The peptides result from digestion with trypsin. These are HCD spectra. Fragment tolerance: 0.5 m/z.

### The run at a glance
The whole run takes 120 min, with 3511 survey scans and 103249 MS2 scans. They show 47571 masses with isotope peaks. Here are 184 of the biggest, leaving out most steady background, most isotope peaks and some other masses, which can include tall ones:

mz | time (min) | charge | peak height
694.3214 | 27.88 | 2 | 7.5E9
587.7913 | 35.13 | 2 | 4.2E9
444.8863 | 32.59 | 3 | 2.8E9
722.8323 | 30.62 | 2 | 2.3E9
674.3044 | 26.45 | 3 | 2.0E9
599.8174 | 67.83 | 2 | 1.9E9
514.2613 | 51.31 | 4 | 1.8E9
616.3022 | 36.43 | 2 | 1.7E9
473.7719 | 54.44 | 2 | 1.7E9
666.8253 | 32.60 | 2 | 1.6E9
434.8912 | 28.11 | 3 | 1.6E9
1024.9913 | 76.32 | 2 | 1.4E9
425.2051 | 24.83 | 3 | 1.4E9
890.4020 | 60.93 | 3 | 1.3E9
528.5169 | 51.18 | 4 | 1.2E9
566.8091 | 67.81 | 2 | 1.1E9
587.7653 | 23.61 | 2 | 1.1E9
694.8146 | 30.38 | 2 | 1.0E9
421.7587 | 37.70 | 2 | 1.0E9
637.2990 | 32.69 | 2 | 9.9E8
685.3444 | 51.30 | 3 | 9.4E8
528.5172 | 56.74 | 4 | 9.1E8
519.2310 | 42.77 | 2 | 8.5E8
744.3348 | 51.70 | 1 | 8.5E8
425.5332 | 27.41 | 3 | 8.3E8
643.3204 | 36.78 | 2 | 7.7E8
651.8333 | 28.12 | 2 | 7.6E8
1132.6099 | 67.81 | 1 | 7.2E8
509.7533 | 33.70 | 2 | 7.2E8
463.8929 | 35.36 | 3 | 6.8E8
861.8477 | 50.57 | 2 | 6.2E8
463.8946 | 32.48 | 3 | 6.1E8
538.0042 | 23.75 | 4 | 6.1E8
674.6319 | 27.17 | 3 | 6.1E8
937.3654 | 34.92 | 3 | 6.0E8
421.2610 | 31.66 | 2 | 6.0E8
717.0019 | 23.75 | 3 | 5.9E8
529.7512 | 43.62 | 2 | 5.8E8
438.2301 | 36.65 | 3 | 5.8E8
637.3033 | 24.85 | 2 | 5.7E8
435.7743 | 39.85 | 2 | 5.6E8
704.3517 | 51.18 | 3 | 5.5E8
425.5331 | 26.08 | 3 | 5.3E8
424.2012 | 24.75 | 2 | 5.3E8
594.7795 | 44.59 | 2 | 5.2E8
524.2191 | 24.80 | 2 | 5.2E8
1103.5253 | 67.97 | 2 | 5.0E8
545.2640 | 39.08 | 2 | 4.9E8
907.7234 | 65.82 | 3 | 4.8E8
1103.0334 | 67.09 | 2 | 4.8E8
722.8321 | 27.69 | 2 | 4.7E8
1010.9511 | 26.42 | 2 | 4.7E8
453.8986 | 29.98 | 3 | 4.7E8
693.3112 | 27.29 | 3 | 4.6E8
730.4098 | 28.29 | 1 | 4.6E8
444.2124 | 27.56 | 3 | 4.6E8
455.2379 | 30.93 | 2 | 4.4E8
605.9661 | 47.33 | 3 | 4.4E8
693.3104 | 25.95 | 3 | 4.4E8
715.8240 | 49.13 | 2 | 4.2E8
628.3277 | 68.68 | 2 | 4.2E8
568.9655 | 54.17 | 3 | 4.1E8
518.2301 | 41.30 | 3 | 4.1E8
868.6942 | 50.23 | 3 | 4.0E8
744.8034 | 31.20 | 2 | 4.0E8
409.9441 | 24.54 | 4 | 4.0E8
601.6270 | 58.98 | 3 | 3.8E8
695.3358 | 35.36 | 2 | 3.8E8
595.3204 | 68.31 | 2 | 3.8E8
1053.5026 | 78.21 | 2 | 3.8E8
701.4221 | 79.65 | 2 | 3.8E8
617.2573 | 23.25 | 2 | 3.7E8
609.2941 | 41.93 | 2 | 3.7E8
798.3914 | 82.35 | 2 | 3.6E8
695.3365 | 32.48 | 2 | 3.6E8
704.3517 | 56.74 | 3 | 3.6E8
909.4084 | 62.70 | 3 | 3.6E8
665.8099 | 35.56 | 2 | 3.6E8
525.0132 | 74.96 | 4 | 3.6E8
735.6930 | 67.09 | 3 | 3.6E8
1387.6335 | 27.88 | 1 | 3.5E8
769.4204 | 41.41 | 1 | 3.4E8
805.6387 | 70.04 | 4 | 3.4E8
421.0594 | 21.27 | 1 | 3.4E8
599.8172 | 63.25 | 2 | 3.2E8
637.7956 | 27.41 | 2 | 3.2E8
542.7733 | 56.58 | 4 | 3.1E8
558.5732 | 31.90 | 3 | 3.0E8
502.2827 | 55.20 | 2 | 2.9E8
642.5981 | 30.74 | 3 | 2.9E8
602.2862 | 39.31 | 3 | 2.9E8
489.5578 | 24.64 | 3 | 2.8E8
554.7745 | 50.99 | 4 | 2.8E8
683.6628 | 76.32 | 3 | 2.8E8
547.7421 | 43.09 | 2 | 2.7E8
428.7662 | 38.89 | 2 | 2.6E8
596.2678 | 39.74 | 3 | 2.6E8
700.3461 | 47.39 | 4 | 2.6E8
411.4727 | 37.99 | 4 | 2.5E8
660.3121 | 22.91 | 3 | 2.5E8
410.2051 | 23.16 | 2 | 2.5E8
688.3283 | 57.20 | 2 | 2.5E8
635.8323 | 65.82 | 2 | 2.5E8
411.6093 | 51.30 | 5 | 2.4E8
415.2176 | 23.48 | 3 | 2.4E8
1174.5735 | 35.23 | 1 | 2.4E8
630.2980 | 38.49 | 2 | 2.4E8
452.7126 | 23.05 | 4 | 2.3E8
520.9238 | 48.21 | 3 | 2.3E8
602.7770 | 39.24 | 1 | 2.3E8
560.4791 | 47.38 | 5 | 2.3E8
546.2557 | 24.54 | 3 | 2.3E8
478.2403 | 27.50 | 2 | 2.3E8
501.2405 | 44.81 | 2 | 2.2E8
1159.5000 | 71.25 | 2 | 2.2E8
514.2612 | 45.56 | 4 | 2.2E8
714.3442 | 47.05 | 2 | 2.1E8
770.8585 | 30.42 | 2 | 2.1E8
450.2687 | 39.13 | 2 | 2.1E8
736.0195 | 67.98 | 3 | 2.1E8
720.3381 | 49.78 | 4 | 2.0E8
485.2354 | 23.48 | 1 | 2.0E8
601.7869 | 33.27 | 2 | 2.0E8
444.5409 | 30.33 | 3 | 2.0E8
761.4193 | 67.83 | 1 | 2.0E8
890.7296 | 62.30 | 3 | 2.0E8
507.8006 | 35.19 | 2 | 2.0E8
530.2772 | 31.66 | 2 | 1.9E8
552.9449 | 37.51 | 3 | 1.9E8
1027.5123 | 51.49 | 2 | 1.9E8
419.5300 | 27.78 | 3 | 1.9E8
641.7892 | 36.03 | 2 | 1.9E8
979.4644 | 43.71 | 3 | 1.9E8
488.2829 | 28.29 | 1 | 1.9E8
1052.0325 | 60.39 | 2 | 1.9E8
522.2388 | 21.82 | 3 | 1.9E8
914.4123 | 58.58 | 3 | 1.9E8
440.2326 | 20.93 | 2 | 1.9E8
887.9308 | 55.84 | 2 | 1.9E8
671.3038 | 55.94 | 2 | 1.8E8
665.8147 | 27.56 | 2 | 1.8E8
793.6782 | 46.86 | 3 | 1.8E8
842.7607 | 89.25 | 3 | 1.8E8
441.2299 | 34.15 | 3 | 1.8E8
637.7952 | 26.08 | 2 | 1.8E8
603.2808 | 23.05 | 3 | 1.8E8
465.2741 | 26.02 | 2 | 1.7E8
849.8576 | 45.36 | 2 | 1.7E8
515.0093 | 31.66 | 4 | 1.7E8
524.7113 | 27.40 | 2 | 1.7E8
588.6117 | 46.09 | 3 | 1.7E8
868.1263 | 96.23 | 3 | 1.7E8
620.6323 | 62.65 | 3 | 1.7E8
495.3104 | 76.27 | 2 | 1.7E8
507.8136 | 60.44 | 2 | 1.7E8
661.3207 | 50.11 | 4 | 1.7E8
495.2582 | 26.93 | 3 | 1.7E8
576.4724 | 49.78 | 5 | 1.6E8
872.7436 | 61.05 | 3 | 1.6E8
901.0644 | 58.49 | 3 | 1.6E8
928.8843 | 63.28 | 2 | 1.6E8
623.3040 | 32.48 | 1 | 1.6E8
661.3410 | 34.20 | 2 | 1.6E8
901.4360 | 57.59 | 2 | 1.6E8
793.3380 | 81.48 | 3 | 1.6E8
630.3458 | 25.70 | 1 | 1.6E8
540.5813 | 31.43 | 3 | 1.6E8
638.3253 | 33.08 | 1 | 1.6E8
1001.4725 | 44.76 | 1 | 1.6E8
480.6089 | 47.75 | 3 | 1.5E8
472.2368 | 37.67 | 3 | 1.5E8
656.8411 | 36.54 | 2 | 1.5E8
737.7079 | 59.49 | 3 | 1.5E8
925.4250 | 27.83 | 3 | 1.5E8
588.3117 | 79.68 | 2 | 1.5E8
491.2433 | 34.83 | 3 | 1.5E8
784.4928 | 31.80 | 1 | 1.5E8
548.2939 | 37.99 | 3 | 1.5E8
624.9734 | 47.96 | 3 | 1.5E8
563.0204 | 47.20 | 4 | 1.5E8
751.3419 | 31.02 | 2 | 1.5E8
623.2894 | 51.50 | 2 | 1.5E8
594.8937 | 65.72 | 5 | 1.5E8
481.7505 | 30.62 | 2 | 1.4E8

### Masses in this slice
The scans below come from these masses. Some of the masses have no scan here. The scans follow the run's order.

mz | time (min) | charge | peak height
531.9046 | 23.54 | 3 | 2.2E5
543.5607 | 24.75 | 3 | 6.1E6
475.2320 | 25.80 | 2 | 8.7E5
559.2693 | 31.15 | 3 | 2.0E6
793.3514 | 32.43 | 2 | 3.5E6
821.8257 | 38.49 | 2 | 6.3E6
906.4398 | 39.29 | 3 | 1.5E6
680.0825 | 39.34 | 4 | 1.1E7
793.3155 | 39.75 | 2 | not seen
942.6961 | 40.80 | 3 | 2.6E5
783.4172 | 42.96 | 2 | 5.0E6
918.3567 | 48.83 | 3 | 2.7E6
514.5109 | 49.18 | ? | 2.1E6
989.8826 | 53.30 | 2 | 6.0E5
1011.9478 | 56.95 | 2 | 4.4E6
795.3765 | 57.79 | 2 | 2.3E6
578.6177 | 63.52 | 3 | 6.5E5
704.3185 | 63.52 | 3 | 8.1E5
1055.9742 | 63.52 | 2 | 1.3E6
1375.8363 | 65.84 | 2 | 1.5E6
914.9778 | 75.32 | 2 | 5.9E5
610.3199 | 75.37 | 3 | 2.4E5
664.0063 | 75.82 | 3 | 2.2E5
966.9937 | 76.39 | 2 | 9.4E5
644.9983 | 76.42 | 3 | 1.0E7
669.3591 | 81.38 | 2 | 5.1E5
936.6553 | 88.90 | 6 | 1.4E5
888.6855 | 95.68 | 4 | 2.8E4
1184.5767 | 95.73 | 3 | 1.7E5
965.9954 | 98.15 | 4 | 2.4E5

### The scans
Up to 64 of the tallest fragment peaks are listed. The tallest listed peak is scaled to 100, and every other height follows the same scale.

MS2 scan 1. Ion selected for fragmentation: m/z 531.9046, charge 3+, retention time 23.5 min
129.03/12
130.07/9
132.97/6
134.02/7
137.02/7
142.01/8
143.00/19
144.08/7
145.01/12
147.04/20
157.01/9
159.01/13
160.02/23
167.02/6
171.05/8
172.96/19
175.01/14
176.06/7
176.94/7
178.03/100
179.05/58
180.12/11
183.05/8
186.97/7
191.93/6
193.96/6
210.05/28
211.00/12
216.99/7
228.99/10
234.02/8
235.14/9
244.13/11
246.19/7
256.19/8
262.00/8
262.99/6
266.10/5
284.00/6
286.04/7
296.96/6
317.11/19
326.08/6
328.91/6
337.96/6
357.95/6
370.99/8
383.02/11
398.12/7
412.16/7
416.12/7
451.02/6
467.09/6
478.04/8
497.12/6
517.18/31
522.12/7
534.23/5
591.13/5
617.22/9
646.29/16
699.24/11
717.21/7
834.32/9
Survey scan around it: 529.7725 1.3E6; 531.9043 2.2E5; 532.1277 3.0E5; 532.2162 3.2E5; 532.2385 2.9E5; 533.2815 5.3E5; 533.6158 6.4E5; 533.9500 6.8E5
Candidate peptides: {"GDGQESSDTAETVAAR": 0.99}
Annotation: a2 (145.01) | y1-H2O (157.01) | y3²⁺ (159.01) | b2 (172.96) | y1 (175.01) | b5²⁺ (244.13) | y2 (246.19) | y3 (317.11) | y4-H2O (398.12) | y4 (416.12) | y9²⁺ (467.09) | y5 (517.18) | y6 (646.29) | y7-H2O (699.24) | y7 (717.21)

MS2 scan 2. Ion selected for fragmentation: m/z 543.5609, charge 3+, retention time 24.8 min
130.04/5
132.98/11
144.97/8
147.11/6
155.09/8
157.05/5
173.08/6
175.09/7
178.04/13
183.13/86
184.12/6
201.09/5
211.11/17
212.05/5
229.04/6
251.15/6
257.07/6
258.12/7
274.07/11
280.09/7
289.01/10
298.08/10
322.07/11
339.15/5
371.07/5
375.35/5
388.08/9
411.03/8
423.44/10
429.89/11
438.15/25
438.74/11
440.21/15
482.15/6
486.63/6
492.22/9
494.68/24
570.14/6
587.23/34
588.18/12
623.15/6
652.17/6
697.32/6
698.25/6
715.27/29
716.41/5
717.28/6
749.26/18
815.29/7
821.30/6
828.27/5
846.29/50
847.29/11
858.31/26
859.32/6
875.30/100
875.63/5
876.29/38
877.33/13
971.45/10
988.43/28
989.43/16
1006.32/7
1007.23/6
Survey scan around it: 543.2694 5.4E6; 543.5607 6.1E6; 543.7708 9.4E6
Candidate peptides: {"[Carbamidomethyl]-DEAIHC[Carbamidomethyl]PPC[Carbamidomethyl]SEEK": 0.70, "DEAIH[Carbamidomethyl]C[Carbamidomethyl]PPC[Carbamidomethyl]SEEK": 0.10, "D[Carbamidomethyl]EAIHC[Carbamidomethyl]PPC[Carbamidomethyl]SEEK": 0.05, "something else": 0.15}
Annotation, taking the likeliest candidate: a1 (144.97) | y1 (147.11) | b1 (173.08) | y2-H2O (258.12) | a2 (274.07) | y6²⁺ (375.35) | y3-NH3 (388.08) | y4 (492.22) | y8-H2O²⁺ (494.68) | b5 (623.15) | y5 (652.17) | y6 (749.26) | y7 (846.29) | y7+i (847.29) | y8-H2O (988.43) | y8-H2O+i (989.43) | y8 (1006.32) | y8+i (1007.23)

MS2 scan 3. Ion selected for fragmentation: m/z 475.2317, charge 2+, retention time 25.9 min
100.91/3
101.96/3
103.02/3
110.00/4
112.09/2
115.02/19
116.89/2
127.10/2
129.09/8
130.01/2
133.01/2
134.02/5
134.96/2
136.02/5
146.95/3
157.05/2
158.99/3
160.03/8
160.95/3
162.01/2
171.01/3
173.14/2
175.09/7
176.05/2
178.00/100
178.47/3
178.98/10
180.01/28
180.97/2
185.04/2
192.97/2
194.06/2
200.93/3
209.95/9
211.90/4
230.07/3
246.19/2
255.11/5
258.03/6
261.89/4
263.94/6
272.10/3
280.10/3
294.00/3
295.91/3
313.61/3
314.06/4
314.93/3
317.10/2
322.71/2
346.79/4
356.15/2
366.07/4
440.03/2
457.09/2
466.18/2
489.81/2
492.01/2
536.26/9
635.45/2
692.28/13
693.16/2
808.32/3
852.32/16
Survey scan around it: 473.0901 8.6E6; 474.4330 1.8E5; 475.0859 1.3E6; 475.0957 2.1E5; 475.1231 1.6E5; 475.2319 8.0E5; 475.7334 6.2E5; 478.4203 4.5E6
Candidate peptides: {"PC[Carbamidomethyl]GVYTPR": 0.99}
Annotation: imm. Y (136.02) | y1-H2O (157.05) | y1 (175.09) | a2 (230.07) | y2-NH3 (255.11) | b2 (258.03) | y2 (272.10) | p-H2O²⁺ (466.18) | y4 (536.26) | y6 (692.28) | y6+i (693.16) | y7 (852.32)

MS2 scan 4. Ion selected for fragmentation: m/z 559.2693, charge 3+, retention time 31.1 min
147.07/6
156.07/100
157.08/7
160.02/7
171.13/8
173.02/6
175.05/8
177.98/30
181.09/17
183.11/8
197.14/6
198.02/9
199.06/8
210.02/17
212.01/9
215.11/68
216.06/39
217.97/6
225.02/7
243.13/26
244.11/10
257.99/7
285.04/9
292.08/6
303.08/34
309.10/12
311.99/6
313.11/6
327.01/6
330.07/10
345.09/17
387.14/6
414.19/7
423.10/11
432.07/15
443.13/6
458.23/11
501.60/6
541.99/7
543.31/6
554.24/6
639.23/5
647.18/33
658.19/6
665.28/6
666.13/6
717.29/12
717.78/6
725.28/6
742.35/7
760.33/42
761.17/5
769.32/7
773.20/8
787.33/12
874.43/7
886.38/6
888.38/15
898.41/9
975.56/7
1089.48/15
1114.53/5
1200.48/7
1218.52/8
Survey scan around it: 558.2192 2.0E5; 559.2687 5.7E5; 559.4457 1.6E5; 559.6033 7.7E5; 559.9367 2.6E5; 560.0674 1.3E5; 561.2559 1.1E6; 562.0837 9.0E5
Candidate peptides: {"IESQENSKLSQEFH": 0.99}
Annotation: y1 (156.07) | a2 (215.11) | b2-H2O (225.02) | b2 (243.13) | y2-H2O (285.04) | y2 (303.08) | b3 (330.07) | y3-H2O (414.19) | y3 (432.07) | b4 (458.23) | y5 (647.18) | y12²⁺ (717.29) | y6-H2O (742.35) | y6 (760.33) | y6+i (761.17) | y7 (888.38) | b8-H2O (898.41) | y8 (975.56) | y9 (1089.48) | y10-H2O (1200.48) | y10 (1218.52)

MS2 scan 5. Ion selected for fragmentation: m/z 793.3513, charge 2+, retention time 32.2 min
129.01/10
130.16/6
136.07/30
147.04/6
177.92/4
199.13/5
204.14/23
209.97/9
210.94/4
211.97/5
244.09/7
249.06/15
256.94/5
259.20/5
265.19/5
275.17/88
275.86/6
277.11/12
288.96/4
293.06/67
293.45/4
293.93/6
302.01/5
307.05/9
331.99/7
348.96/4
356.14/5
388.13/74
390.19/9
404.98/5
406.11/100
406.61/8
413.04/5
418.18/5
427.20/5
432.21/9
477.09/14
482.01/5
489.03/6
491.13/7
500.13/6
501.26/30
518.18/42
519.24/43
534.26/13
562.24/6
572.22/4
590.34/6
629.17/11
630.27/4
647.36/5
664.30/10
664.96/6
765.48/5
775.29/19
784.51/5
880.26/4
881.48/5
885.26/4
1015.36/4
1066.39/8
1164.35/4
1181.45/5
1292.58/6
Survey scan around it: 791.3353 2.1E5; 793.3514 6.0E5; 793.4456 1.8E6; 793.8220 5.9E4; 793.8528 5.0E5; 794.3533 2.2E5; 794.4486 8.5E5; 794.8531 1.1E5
Candidate peptides: {"IYQN[Deamidated]GESFQPNC[Carbamidomethyl]K": 0.60, "IYQNGESFQ[Deamidated]PNC[Carbamidomethyl]K": 0.20, "IYQNGESFQPN[Deamidated]C[Carbamidomethyl]K": 0.15}
Annotation, taking the likeliest candidate: y1-H2O (129.01) | imm. Y (136.07) | y1 (147.04) | a2 (249.06) | b2-H2O (259.20) | b2 (277.11) | y2 (307.05) | b3-NH3 (388.13) | b3 (404.98) | y4-H2O (500.13) | y4-NH3 (501.26) | y4 (518.18) | y5-NH3 (629.17) | y5-NH3+i (630.27) | b7-H2O (775.29) | y7 (880.26) | y9 (1066.39) | y10-NH3 (1164.35) | y10 (1181.45) | y11-NH3 (1292.58)

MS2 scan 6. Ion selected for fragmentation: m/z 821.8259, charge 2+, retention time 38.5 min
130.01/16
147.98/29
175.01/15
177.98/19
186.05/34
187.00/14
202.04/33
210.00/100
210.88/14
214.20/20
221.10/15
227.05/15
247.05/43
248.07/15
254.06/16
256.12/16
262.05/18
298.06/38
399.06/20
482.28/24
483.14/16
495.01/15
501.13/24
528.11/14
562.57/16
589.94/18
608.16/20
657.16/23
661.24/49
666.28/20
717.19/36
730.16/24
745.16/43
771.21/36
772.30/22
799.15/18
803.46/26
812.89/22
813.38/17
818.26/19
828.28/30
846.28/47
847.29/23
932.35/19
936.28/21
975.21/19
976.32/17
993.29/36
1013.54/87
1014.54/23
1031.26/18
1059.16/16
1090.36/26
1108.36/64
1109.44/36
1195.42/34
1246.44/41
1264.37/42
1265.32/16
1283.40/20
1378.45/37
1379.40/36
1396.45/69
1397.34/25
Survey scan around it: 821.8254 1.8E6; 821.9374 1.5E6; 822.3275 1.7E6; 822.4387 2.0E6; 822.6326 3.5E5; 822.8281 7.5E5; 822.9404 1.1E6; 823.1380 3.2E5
Candidate peptides: {"DFQC[Carbamidomethyl]H[Carbamidomethyl]TFDSSNVE": 0.35, "D[Carbamidomethyl]FQC[Carbamidomethyl]HTFDSSNVE": 0.15, "[Carbamidomethyl]-DFQC[Carbamidomethyl]HTFDSSNVE": 0.10, "something else": 0.40}
Annotation, taking the likeliest candidate: y1-H2O (130.01) | y1 (147.98) | y2 (247.05) | a5 (717.19) | b5 (745.16) | p-H2O²⁺ (812.89) | a6 (818.26) | b6-H2O (828.28) | b6 (846.28) | b6+i (847.29) | b7-H2O (975.21) | b7 (993.29) | b8-H2O (1090.36) | b8 (1108.36) | b8+i (1109.44) | b9 (1195.42) | b10-H2O (1264.37) | b10-H2O+i (1265.32) | b11-H2O (1378.45) | b11-H2O+i (1379.40) | b11 (1396.45) | b11+i (1397.34)

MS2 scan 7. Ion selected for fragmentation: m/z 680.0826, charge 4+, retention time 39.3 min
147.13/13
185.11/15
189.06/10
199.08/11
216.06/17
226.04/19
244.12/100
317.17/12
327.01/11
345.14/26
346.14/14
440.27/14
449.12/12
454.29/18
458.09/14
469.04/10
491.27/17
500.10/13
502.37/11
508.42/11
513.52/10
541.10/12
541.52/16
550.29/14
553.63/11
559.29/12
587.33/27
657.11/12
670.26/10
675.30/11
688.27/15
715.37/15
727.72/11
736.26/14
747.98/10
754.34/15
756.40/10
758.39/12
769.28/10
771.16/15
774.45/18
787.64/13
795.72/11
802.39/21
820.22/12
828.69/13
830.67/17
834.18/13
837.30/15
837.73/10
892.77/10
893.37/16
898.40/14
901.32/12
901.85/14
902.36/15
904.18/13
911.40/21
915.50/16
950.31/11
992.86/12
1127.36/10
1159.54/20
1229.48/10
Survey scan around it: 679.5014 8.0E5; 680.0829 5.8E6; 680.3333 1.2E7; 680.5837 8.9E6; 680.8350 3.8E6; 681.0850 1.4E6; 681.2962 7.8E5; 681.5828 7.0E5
Candidate peptides: {"KTSQLTDHSEETNSDELSKELTPK": 0.99}
Annotation: y1 (147.13) | y2 (244.12) | b3 (317.17) | y3 (345.14) | y4-H2O (440.27) | y5 (587.33) | b12-H2O²⁺ (670.26) | y6 (715.37) | b13²⁺ (736.26) | b7 (774.45) | y7 (802.39) | b15²⁺ (837.30) | b16²⁺ (902.36) | y16²⁺ (904.18) | b8 (911.40) | y8 (915.50) | b18-H2O²⁺ (992.86) | y10 (1159.54)

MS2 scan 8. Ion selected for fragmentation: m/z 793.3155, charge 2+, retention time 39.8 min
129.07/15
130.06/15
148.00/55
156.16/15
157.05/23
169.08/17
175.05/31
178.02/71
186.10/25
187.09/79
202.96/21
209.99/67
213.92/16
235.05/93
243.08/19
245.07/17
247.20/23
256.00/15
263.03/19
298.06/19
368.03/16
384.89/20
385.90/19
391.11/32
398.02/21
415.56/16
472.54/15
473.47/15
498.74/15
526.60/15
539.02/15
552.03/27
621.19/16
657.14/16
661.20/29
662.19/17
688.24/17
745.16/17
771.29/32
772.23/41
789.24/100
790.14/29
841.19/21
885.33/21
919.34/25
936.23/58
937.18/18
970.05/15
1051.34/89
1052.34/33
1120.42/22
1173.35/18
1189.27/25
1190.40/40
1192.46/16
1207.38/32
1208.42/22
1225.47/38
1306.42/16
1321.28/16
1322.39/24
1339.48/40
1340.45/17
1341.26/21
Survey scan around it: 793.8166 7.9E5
Candidate peptides: {"DFQC[Carbamidomethyl]HTFDSSNVE": 0.99}
Annotation: y1-H2O (130.06) | y1 (148.00) | a2 (235.05) | b2-H2O (245.07) | y2 (247.20) | b2 (263.03) | b3 (391.11) | b5 (688.24) | b6-H2O (771.29) | b6-NH3 (772.23) | b6 (789.24) | b6+i (790.14) | b7-NH3 (919.34) | b7 (936.23) | b7+i (937.18) | b8 (1051.34) | b8+i (1052.34) | b9-H2O (1120.42) | b10-H2O (1207.38) | b10 (1225.47) | y11-NH3 (1306.42) | b11-NH3 (1322.39) | b11 (1339.48) | b11+i (1340.45)

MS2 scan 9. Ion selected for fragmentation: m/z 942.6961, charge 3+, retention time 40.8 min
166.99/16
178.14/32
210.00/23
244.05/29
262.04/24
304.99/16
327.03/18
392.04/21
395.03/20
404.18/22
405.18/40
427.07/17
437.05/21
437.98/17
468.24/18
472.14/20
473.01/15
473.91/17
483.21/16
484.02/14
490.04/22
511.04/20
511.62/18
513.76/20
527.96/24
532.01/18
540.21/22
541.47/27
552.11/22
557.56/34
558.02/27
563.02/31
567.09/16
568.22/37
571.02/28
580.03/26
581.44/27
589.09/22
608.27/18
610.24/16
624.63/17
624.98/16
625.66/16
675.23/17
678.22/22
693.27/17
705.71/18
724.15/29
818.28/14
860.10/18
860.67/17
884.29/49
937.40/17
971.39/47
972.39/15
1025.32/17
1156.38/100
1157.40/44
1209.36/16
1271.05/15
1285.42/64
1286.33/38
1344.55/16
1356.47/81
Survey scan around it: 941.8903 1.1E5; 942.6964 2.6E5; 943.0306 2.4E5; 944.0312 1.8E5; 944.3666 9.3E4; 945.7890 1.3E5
Candidate peptides: {"[Carbamidomethyl]-EPGC[Carbamidomethyl]GC[Carbamidomethyl]C[Carbamidomethyl]M[Oxidation]TC[Carbamidomethyl]ALAEGQSC[Carbamidomethyl]GVYTER": 0.25, "E[Carbamidomethyl]PGC[Carbamidomethyl]GC[Carbamidomethyl]C[Carbamidomethyl]M[Oxidation]TC[Carbamidomethyl]ALAEGQSC[Carbamidomethyl]GVYTER": 0.10, "something else": 0.65}
Annotation, taking the likeliest candidate: y3 (405.18) | b5 (558.02) | y4 (568.22) | y6 (724.15) | b7-H2O (860.10) | y7 (884.29) | y8 (971.39) | y8+i (972.39) | b8 (1025.32) | y10 (1156.38) | y10+i (1157.40) | y11 (1285.42) | y12 (1356.47)

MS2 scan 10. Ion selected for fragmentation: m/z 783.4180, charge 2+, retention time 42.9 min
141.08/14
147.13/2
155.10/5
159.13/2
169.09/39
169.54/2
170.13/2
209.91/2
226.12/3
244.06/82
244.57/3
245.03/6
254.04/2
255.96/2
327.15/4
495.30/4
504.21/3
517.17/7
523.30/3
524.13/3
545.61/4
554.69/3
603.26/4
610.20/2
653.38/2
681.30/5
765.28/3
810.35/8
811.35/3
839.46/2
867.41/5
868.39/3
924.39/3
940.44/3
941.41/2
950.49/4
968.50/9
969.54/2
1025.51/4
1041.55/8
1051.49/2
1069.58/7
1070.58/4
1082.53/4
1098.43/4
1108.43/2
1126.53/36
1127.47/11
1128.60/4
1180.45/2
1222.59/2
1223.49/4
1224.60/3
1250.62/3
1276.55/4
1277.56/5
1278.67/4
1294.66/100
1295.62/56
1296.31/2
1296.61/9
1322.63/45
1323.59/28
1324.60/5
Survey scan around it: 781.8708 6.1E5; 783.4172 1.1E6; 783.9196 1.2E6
Candidate peptides: {"RLGPVSAEGTTGPVPAG": 0.99}
Annotation: y2 (147.13) | y3-H2O (226.12) | y3 (244.06) | b3 (327.15) | a5 (495.30) | b5 (523.30) | b6 (610.20) | a7 (653.38) | b8 (810.35) | b8+i (811.35) | a9 (839.46) | a10 (940.44) | b10-H2O (950.49) | b10 (968.50) | b10+i (969.54) | y12-H2O (1025.51) | a11 (1041.55) | b11-H2O (1051.49) | b11 (1069.58) | b11+i (1070.58) | b12-H2O (1108.43) | b12 (1126.53) | b12+i (1127.47) | b13 (1223.49) | b13+i (1224.60) | a14 (1294.66) | y15 (1296.61) | b14 (1322.63) | b14+i (1323.59)

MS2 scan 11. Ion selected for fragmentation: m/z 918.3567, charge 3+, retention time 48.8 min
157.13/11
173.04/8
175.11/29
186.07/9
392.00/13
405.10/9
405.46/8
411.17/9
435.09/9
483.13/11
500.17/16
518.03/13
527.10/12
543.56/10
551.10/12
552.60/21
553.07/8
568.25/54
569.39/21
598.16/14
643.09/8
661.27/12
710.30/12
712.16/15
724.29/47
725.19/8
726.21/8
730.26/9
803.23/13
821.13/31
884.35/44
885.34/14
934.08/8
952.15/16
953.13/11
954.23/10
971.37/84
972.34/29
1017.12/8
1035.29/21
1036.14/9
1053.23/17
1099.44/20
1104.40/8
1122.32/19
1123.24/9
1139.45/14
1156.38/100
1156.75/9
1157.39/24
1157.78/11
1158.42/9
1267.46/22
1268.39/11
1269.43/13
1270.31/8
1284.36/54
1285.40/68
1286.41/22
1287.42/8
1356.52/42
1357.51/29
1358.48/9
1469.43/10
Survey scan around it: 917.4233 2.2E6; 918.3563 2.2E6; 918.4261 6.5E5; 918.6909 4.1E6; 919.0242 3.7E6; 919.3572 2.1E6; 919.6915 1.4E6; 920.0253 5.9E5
Candidate peptides: {"EPGC[Carbamidomethyl]GC[Carbamidomethyl]C[Carbamidomethyl]MTC[Carbamidomethyl]ALAEGQSC[Carbamidomethyl]GVYTER": 0.98}
Annotation: y1-H2O (157.13) | y1 (175.11) | y3 (405.10) | b7²⁺ (411.17) | b5-H2O (483.13) | y4 (568.25) | y4+i (569.39) | b6-H2O (643.09) | b6 (661.27) | y6 (724.29) | y6+i (725.19) | b7-H2O (803.23) | b7 (821.13) | y7 (884.35) | y7+i (885.34) | b8 (952.15) | b8+i (953.13) | y8 (971.37) | y8+i (972.34) | b9 (1053.23) | y9 (1099.44) | y10-NH3 (1139.45) | y10 (1156.38) | y11-H2O (1267.46) | y11-H2O+i (1268.39) | b11 (1284.36) | y11 (1285.40) | y11+i (1286.41) | y12 (1356.52) | y12+i (1357.51)

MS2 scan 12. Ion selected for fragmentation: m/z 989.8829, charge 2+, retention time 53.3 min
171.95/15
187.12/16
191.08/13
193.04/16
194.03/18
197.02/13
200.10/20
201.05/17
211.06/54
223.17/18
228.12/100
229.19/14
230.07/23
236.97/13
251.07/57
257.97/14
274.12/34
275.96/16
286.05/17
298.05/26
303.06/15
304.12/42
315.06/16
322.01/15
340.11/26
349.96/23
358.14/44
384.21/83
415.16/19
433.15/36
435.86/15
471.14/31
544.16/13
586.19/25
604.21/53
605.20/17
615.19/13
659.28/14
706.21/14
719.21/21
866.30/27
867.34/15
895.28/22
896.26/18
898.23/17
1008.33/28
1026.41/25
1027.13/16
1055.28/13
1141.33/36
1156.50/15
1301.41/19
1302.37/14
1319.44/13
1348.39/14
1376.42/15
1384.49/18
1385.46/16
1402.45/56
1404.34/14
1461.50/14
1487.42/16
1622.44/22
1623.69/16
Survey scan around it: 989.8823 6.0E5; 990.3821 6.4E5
Candidate peptides: {"VQEGYTC[Carbamidomethyl]DC[Carbamidomethyl]FDGYHLD": 0.99}
Annotation: a2 (200.10) | b2-NH3 (211.06) | b2 (228.12) | y2-NH3 (230.07) | b3-NH3 (340.11) | y3 (384.21) | y5-H2O (586.19) | y5 (604.21) | y5+i (605.20) | y6 (719.21) | y7 (866.30) | y7+i (867.34) | y8-H2O (1008.33) | y8 (1026.41) | y9 (1141.33) | y10 (1301.41) | y10+i (1302.37) | y11-H2O (1384.49) | y11-H2O+i (1385.46) | y11 (1402.45) | y13 (1622.44)

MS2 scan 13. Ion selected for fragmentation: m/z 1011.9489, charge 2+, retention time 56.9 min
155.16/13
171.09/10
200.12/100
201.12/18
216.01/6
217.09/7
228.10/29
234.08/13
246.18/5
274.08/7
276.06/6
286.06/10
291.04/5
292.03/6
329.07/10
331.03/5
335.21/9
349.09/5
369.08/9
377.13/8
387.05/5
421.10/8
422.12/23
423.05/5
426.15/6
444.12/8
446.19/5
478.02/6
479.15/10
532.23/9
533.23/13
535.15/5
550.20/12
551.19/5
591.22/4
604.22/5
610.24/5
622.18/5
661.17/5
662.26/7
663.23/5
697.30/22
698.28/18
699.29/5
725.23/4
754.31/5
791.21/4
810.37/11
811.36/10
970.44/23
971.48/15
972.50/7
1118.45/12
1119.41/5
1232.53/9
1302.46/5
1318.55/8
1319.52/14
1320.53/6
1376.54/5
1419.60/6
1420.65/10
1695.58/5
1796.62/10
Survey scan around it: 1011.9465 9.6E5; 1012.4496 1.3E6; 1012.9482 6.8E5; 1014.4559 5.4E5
Candidate peptides: {"[Carbamidomethyl]-AVTDC[Carbamidomethyl]TSNFC[Carbamidomethyl]LFQSTSK": 0.70, "something else": 0.30}
Annotation: a2 (200.12) | y2-H2O (216.01) | y2-NH3 (217.09) | b2 (228.10) | y2 (234.08) | b3 (329.07) | y3 (335.21) | y4 (422.12) | y4+i (423.05) | b4-H2O (426.15) | b4 (444.12) | y5-H2O (532.23) | y5-NH3 (533.23) | y5 (550.20) | y5+i (551.19) | b5 (604.22) | y6 (697.30) | y7 (810.37) | y8 (970.44) | y8+i (971.48) | y11 (1318.55) | y12 (1419.60)

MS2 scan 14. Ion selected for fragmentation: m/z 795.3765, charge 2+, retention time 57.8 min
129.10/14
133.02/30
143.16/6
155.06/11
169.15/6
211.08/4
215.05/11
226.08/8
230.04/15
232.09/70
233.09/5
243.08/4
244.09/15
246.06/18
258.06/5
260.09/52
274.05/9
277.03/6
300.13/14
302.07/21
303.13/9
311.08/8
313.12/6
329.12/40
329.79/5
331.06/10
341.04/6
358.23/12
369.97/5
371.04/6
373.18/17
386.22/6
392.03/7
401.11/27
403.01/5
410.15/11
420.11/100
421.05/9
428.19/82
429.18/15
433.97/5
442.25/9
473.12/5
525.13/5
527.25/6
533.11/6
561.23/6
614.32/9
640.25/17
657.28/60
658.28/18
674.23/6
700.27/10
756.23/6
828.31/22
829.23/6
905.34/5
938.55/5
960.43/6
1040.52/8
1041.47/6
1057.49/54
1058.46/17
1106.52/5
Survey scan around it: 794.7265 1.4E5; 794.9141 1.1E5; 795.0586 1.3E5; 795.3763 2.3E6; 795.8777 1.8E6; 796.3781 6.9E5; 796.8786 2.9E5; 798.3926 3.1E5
Candidate peptides: {"C[Carbamidomethyl]VC[Carbamidomethyl]LPGFVPSDKPN": 0.99}
Annotation: y1 or a1 (133.02) | y2 (230.04) | a2 (232.09) | b2-NH3 (243.08) | b2 (260.09) | y3 (358.23) | a3 (392.03) | b3 (420.11) | b3+i (421.05) | y4 (473.12) | b4 (533.11) | y6-NH3 (640.25) | y6 (657.28) | y6+i (658.28) | y7 (756.23) | y9 (960.43) | y10-NH3 (1040.52) | y10-NH3+i (1041.47) | y10 (1057.49) | y10+i (1058.46)

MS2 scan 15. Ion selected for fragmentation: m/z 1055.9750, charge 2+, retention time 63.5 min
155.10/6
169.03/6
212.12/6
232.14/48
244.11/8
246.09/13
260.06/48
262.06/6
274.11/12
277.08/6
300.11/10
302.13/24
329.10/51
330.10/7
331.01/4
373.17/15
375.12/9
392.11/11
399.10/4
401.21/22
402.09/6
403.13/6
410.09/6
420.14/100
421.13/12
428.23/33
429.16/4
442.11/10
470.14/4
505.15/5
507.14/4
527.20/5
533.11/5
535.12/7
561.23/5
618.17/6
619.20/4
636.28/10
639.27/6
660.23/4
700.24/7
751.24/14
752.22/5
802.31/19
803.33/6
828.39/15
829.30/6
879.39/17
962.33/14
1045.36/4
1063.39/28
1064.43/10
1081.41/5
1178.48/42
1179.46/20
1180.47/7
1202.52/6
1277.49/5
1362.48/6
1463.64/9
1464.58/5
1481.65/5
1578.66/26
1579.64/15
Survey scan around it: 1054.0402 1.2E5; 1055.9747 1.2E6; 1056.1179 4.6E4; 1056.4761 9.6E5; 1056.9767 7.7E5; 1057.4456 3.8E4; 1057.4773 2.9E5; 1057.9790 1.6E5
Against scan 14, the neutral mass is about 521.20 Da heavier. Recurring here: scan 14's b2, b3 and b4. Moved by the same mass: scan 14's y2 to 751.24 (y6 here), y3 to 879.39 (y7 here), y6 to 1178.48 (y10 here), y7 to 1277.49 (y11 here), y9 to 1481.65 (y13 here).
Candidate peptides: {"C[Carbamidomethyl]VC[Carbamidomethyl]LPGFVPSDKPNYC[Carbamidomethyl]TP": 0.99}
Annotation: a2 (232.14) | b2 (260.06) | a3 (392.11) | b3 (420.14) | b3+i (421.13) | a4 (505.15) | b4 (533.11) | y5-H2O (636.28) | y11²⁺ (639.27) | y6 (751.24) | y6+i (752.22) | y7 (879.39) | y9-H2O (1063.39) | y9 (1081.41) | y10 (1178.48) | y10+i (1179.46) | y11 (1277.49) | y13-H2O (1463.64) | y13 (1481.65) | y14 (1578.66) | y14+i (1579.64)

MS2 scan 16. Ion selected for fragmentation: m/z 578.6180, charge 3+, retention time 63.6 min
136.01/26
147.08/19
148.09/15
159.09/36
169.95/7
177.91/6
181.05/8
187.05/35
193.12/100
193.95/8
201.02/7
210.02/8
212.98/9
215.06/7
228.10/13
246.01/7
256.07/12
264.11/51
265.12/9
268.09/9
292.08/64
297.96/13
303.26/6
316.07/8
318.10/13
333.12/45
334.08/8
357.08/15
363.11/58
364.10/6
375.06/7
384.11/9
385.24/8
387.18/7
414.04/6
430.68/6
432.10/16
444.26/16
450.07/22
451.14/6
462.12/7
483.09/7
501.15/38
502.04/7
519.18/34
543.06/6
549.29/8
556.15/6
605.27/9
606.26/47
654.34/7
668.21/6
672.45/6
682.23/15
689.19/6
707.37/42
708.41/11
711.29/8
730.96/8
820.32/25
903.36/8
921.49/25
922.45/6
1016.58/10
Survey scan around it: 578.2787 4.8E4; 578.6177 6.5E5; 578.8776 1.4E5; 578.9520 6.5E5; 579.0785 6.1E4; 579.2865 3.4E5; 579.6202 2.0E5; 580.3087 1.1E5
Candidate peptides: {"[Carbamidomethyl]-YAASSYLTLTGSEWK": 0.75, "something else": 0.25}
Annotation: imm. Y (136.01) | y1 (147.08) | imm. W (159.09) | a1 (193.12) | a2 (264.11) | b2 (292.08) | y2-NH3 (316.07) | y2 (333.12) | b3 (363.11) | b3+i (364.10) | b4-H2O (432.10) | y3-H2O (444.26) | b4 (450.07) | b4+i (451.14) | y3 (462.12) | b5-H2O (519.18) | y4 (549.29) | y5 (606.26) | b6-H2O (682.23) | y6-H2O (689.19) | y6 (707.37) | y6+i (708.41) | y7 (820.32) | y8 (921.49) | y8+i (922.45)

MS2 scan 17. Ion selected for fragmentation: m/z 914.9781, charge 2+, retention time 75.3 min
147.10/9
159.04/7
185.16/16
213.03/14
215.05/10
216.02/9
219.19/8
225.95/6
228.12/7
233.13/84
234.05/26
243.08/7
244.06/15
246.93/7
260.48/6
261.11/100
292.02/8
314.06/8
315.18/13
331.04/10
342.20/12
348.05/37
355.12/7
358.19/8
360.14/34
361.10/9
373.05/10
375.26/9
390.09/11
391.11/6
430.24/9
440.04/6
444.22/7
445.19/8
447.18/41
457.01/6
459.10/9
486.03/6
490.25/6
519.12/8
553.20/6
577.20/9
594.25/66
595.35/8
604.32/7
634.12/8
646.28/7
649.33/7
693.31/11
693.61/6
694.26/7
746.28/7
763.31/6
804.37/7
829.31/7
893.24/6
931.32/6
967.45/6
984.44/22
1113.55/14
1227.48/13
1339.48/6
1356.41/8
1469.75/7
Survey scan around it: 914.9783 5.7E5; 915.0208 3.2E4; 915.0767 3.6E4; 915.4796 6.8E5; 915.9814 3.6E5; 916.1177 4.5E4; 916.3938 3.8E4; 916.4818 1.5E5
Candidate peptides: {"FLVLENEYQVFVNSK": 0.99}
Annotation: y1 (147.10) | a2 (233.13) | y2 (234.05) | b2-H2O (243.08) | b2-NH3 (244.06) | b2 (261.11) | y3-NH3 (331.04) | b3-H2O (342.20) | y3 (348.05) | b3 (360.14) | b3+i (361.10) | y4-NH3 (430.24) | a4 (445.19) | y4 (447.18) | y5-NH3 (577.20) | y5 (594.25) | y5+i (595.35) | y6 (693.31) | y7-NH3 (804.37) | y8-NH3 (967.45) | y8 (984.44) | y9 (1113.55) | y10 (1227.48) | y11-NH3 (1339.48) | y12 (1469.75)

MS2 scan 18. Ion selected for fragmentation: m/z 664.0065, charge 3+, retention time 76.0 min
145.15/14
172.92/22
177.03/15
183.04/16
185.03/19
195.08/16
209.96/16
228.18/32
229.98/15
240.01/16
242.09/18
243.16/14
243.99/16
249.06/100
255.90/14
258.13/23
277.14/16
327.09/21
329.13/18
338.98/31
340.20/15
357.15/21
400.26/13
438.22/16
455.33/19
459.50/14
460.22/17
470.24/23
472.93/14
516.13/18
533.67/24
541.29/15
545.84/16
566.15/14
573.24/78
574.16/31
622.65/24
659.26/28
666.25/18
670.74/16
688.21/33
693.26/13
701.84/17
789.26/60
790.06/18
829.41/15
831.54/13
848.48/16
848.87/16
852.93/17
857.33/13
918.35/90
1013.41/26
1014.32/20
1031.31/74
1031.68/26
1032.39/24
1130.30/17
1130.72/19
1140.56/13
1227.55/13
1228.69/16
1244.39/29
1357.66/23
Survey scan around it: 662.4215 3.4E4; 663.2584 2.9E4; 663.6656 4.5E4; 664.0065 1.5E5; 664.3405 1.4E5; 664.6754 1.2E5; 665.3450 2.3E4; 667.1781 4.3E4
Candidate peptides: {"YLQEVINVLETDGH[Carbamidomethyl]FR": 0.70, "something else": 0.30}
Annotation: a2 (249.06) | b2 (277.14) | y3 or y8²⁺ (516.13) | y4 (573.24) | y4+i (574.16) | y10²⁺ (622.65) | y5 (688.21) | y6 (789.26) | y14-H2O²⁺ (848.48) | y14²⁺ (857.33) | y7 (918.35) | y8-H2O (1013.41) | y8-H2O+i (1014.32) | y8 (1031.31) | y10-NH3 (1227.55) | y11 (1357.66)

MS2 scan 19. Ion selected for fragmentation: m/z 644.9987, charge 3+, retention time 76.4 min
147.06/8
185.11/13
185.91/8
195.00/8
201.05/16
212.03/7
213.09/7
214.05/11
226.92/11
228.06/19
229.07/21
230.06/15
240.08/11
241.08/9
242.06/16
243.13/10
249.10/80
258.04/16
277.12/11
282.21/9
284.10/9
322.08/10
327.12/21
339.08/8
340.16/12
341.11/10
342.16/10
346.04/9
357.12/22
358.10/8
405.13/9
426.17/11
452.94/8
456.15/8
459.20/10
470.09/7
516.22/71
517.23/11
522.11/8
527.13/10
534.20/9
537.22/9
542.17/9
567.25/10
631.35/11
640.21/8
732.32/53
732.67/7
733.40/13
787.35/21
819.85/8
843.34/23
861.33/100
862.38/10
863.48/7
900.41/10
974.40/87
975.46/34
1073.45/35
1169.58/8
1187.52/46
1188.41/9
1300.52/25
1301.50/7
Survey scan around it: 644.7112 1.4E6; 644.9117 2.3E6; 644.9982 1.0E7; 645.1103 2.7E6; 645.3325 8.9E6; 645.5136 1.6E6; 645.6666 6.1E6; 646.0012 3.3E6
Candidate peptides: {"YLQEVINVLETDGHFR": 0.99}
Annotation: a2 (249.10) | b2 (277.12) | y2 (322.08) | b3 (405.13) | y3 (459.20) | y4 (516.22) | y4+i (517.23) | b4 (534.20) | y9²⁺ or b9²⁺ (537.22) | y5 (631.35) | y6 (732.32) | y14-H2O²⁺ (819.85) | y7-H2O or b7-NH3 (843.34) | y7 (861.33) | y7+i (862.38) | y8 (974.40) | y8+i (975.46) | y9 (1073.45) | y10-H2O (1169.58) | y10 (1187.52) | y10+i (1188.41) | y11 (1300.52) | y11+i (1301.50)

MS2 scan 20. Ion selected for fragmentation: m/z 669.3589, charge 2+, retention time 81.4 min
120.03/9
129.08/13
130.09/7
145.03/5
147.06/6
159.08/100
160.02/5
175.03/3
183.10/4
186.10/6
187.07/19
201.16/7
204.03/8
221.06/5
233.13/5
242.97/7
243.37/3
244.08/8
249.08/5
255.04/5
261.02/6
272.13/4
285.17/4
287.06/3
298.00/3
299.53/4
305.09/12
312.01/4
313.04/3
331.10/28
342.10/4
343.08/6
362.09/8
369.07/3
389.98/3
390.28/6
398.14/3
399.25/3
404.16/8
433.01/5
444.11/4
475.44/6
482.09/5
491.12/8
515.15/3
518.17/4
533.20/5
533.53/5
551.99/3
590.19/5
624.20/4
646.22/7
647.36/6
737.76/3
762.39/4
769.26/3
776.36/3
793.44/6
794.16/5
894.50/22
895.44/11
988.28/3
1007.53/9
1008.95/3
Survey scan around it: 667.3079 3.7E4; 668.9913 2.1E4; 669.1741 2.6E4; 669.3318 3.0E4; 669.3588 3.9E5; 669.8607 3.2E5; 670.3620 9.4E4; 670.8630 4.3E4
Candidate peptides: {"SGWLTFLEVTGK": 0.99}
Annotation: imm. F (120.03) | y1-H2O (129.08) | b2 (145.03) | y1 (147.06) | imm. W (159.08) | y2-H2O (186.10) | y2-NH3 (187.07) | y2 (204.03) | y3 (305.09) | b3 (331.10) | y4 (404.16) | b4 (444.11) | y5 (533.20) | y7-NH3 (776.36) | y7 (793.44) | y8 (894.50) | y8+i (895.44) | y9 (1007.53)

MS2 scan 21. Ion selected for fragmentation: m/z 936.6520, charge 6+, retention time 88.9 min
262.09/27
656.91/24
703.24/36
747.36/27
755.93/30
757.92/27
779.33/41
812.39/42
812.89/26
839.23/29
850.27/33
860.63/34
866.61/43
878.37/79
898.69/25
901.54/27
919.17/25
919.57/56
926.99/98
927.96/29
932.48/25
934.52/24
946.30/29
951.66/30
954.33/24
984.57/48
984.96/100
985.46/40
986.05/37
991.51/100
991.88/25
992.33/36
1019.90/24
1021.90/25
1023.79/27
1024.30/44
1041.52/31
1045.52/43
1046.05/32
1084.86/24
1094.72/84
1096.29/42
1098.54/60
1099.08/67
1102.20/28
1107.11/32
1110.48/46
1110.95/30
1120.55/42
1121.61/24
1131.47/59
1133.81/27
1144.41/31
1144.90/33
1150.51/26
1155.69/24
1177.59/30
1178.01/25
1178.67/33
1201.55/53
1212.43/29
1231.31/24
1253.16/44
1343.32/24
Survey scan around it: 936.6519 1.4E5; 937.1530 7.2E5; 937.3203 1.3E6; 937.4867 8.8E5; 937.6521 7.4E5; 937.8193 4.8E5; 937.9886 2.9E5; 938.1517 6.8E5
Candidate peptides: no peptide assigned

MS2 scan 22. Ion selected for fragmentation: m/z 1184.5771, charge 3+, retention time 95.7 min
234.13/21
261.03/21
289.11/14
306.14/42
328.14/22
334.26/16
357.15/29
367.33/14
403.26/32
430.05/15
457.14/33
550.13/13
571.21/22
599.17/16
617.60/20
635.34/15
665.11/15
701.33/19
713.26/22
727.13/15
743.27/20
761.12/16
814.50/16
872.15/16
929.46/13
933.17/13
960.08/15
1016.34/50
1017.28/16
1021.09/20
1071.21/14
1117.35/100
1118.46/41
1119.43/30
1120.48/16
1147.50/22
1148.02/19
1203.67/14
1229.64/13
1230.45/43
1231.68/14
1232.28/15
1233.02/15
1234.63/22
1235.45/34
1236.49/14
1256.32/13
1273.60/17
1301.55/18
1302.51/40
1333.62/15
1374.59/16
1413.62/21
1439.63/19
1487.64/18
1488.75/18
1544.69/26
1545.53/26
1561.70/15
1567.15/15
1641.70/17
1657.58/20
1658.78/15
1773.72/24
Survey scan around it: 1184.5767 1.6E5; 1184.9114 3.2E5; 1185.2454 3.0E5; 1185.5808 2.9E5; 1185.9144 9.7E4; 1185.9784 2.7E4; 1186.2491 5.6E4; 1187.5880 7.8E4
Candidate peptides: {"WFPSGSKPFIYQEVIDLGGEAITSSEYFGNGR": 0.99}
Annotation: a2 (306.14) | y3-H2O (328.14) | y6²⁺ (357.15) | y4 (403.26) | y5 (550.13) | y6 (713.26) | y8 (929.46) | y9 (1016.34) | y9+i (1017.28) | y10 (1117.35) | y10+i (1118.46) | b10 (1147.50) | y11 (1230.45) | y12 (1301.55) | y24²⁺ (1333.62) | y13-NH3 (1413.62) | y14 (1487.64) | y15 (1544.69) | y15+i (1545.53) | y29²⁺ (1561.70) | y16 (1657.58) | y16+i (1658.78)

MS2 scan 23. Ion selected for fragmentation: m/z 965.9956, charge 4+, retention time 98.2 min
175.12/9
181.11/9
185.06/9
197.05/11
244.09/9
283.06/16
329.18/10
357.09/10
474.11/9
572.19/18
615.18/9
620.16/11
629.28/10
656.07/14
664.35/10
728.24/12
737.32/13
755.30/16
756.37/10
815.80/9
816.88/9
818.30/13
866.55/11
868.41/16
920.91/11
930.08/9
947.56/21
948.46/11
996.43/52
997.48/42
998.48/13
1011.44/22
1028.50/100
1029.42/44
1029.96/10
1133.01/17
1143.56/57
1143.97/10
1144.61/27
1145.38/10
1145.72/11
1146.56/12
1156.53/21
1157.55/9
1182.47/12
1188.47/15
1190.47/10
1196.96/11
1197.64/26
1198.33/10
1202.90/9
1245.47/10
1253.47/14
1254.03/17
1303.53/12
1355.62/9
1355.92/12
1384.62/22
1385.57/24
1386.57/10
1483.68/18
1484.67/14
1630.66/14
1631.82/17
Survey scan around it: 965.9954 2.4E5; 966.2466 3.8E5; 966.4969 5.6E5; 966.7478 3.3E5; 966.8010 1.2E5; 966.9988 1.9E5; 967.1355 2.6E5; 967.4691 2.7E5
Candidate peptides: {"VPGQPFELQFLVLENEYQVFVNNKPIC[Carbamidomethyl]QFAHR": 0.98}
Annotation: y1 (175.12) | b2 (197.05) | b7-H2O (737.32) | b7 (755.30) | b7+i (756.37) | y6 (818.30) | b8 (868.41) | b16²⁺ (920.91) | b9 (996.43) | b9+i (997.48) | y8-NH3 or y16²⁺ (1011.44) | y8 (1028.50) | y8+i (1029.42) | y18²⁺ (1133.01) | b10 (1143.56) | y9 (1156.53) | y9+i (1157.55) | y19²⁺ (1196.96) | y20²⁺ (1254.03) | y21²⁺ (1303.53) | b12 (1355.62) | y11 (1384.62) | y12 (1483.68) | y12+i (1484.67) | y13 (1630.66) | y13+i (1631.82)

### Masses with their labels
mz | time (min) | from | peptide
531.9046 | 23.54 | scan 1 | GDGQESSDTAETVAAR
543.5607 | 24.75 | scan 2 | [Carbamidomethyl]-DEAIHC[Carbamidomethyl]PPC[Carbamidomethyl]SEEK (site uncertain)
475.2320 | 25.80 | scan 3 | PC[Carbamidomethyl]GVYTPR
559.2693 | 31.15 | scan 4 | IESQENSKLSQEFH
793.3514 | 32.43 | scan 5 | IYQN[Deamidated]GESFQPNC[Carbamidomethyl]K (site uncertain)
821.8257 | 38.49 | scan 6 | DFQC[Carbamidomethyl]H[Carbamidomethyl]TFDSSNVE (only a guess)
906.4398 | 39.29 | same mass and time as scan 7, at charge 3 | KTSQLTDHSEETNSDELSKELTPK
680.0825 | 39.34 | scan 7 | KTSQLTDHSEETNSDELSKELTPK
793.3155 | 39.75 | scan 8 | DFQC[Carbamidomethyl]HTFDSSNVE
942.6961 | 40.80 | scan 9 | [Carbamidomethyl]-EPGC[Carbamidomethyl]GC[Carbamidomethyl]C[Carbamidomethyl]M[Oxidation]TC[Carbamidomethyl]ALAEGQSC[Carbamidomethyl]GVYTER (only a guess)
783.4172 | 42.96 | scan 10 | RLGPVSAEGTTGPVPAG
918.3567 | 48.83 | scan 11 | EPGC[Carbamidomethyl]GC[Carbamidomethyl]C[Carbamidomethyl]MTC[Carbamidomethyl]ALAEGQSC[Carbamidomethyl]GVYTER
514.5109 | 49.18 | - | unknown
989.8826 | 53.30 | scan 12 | VQEGYTC[Carbamidomethyl]DC[Carbamidomethyl]FDGYHLD
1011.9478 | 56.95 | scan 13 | [Carbamidomethyl]-AVTDC[Carbamidomethyl]TSNFC[Carbamidomethyl]LFQSTSK (uncertain)
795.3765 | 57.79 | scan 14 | C[Carbamidomethyl]VC[Carbamidomethyl]LPGFVPSDKPN
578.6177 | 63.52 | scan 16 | [Carbamidomethyl]-YAASSYLTLTGSEWK (uncertain)
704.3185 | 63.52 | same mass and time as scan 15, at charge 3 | C[Carbamidomethyl]VC[Carbamidomethyl]LPGFVPSDKPNYC[Carbamidomethyl]TP
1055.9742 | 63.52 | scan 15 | C[Carbamidomethyl]VC[Carbamidomethyl]LPGFVPSDKPNYC[Carbamidomethyl]TP
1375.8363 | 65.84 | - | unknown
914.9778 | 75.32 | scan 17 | FLVLENEYQVFVNSK
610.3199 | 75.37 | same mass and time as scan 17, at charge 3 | FLVLENEYQVFVNSK
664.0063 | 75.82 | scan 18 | YLQEVINVLETDGH[Carbamidomethyl]FR (uncertain)
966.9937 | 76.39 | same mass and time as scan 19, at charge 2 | YLQEVINVLETDGHFR
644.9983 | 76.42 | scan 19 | YLQEVINVLETDGHFR
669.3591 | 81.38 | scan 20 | SGWLTFLEVTGK
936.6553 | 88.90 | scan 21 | unknown
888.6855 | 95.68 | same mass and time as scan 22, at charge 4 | WFPSGSKPFIYQEVIDLGGEAITSSEYFGNGR
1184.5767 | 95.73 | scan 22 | WFPSGSKPFIYQEVIDLGGEAITSSEYFGNGR
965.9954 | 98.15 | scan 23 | VPGQPFELQFLVLENEYQVFVNNKPIC[Carbamidomethyl]QFAHR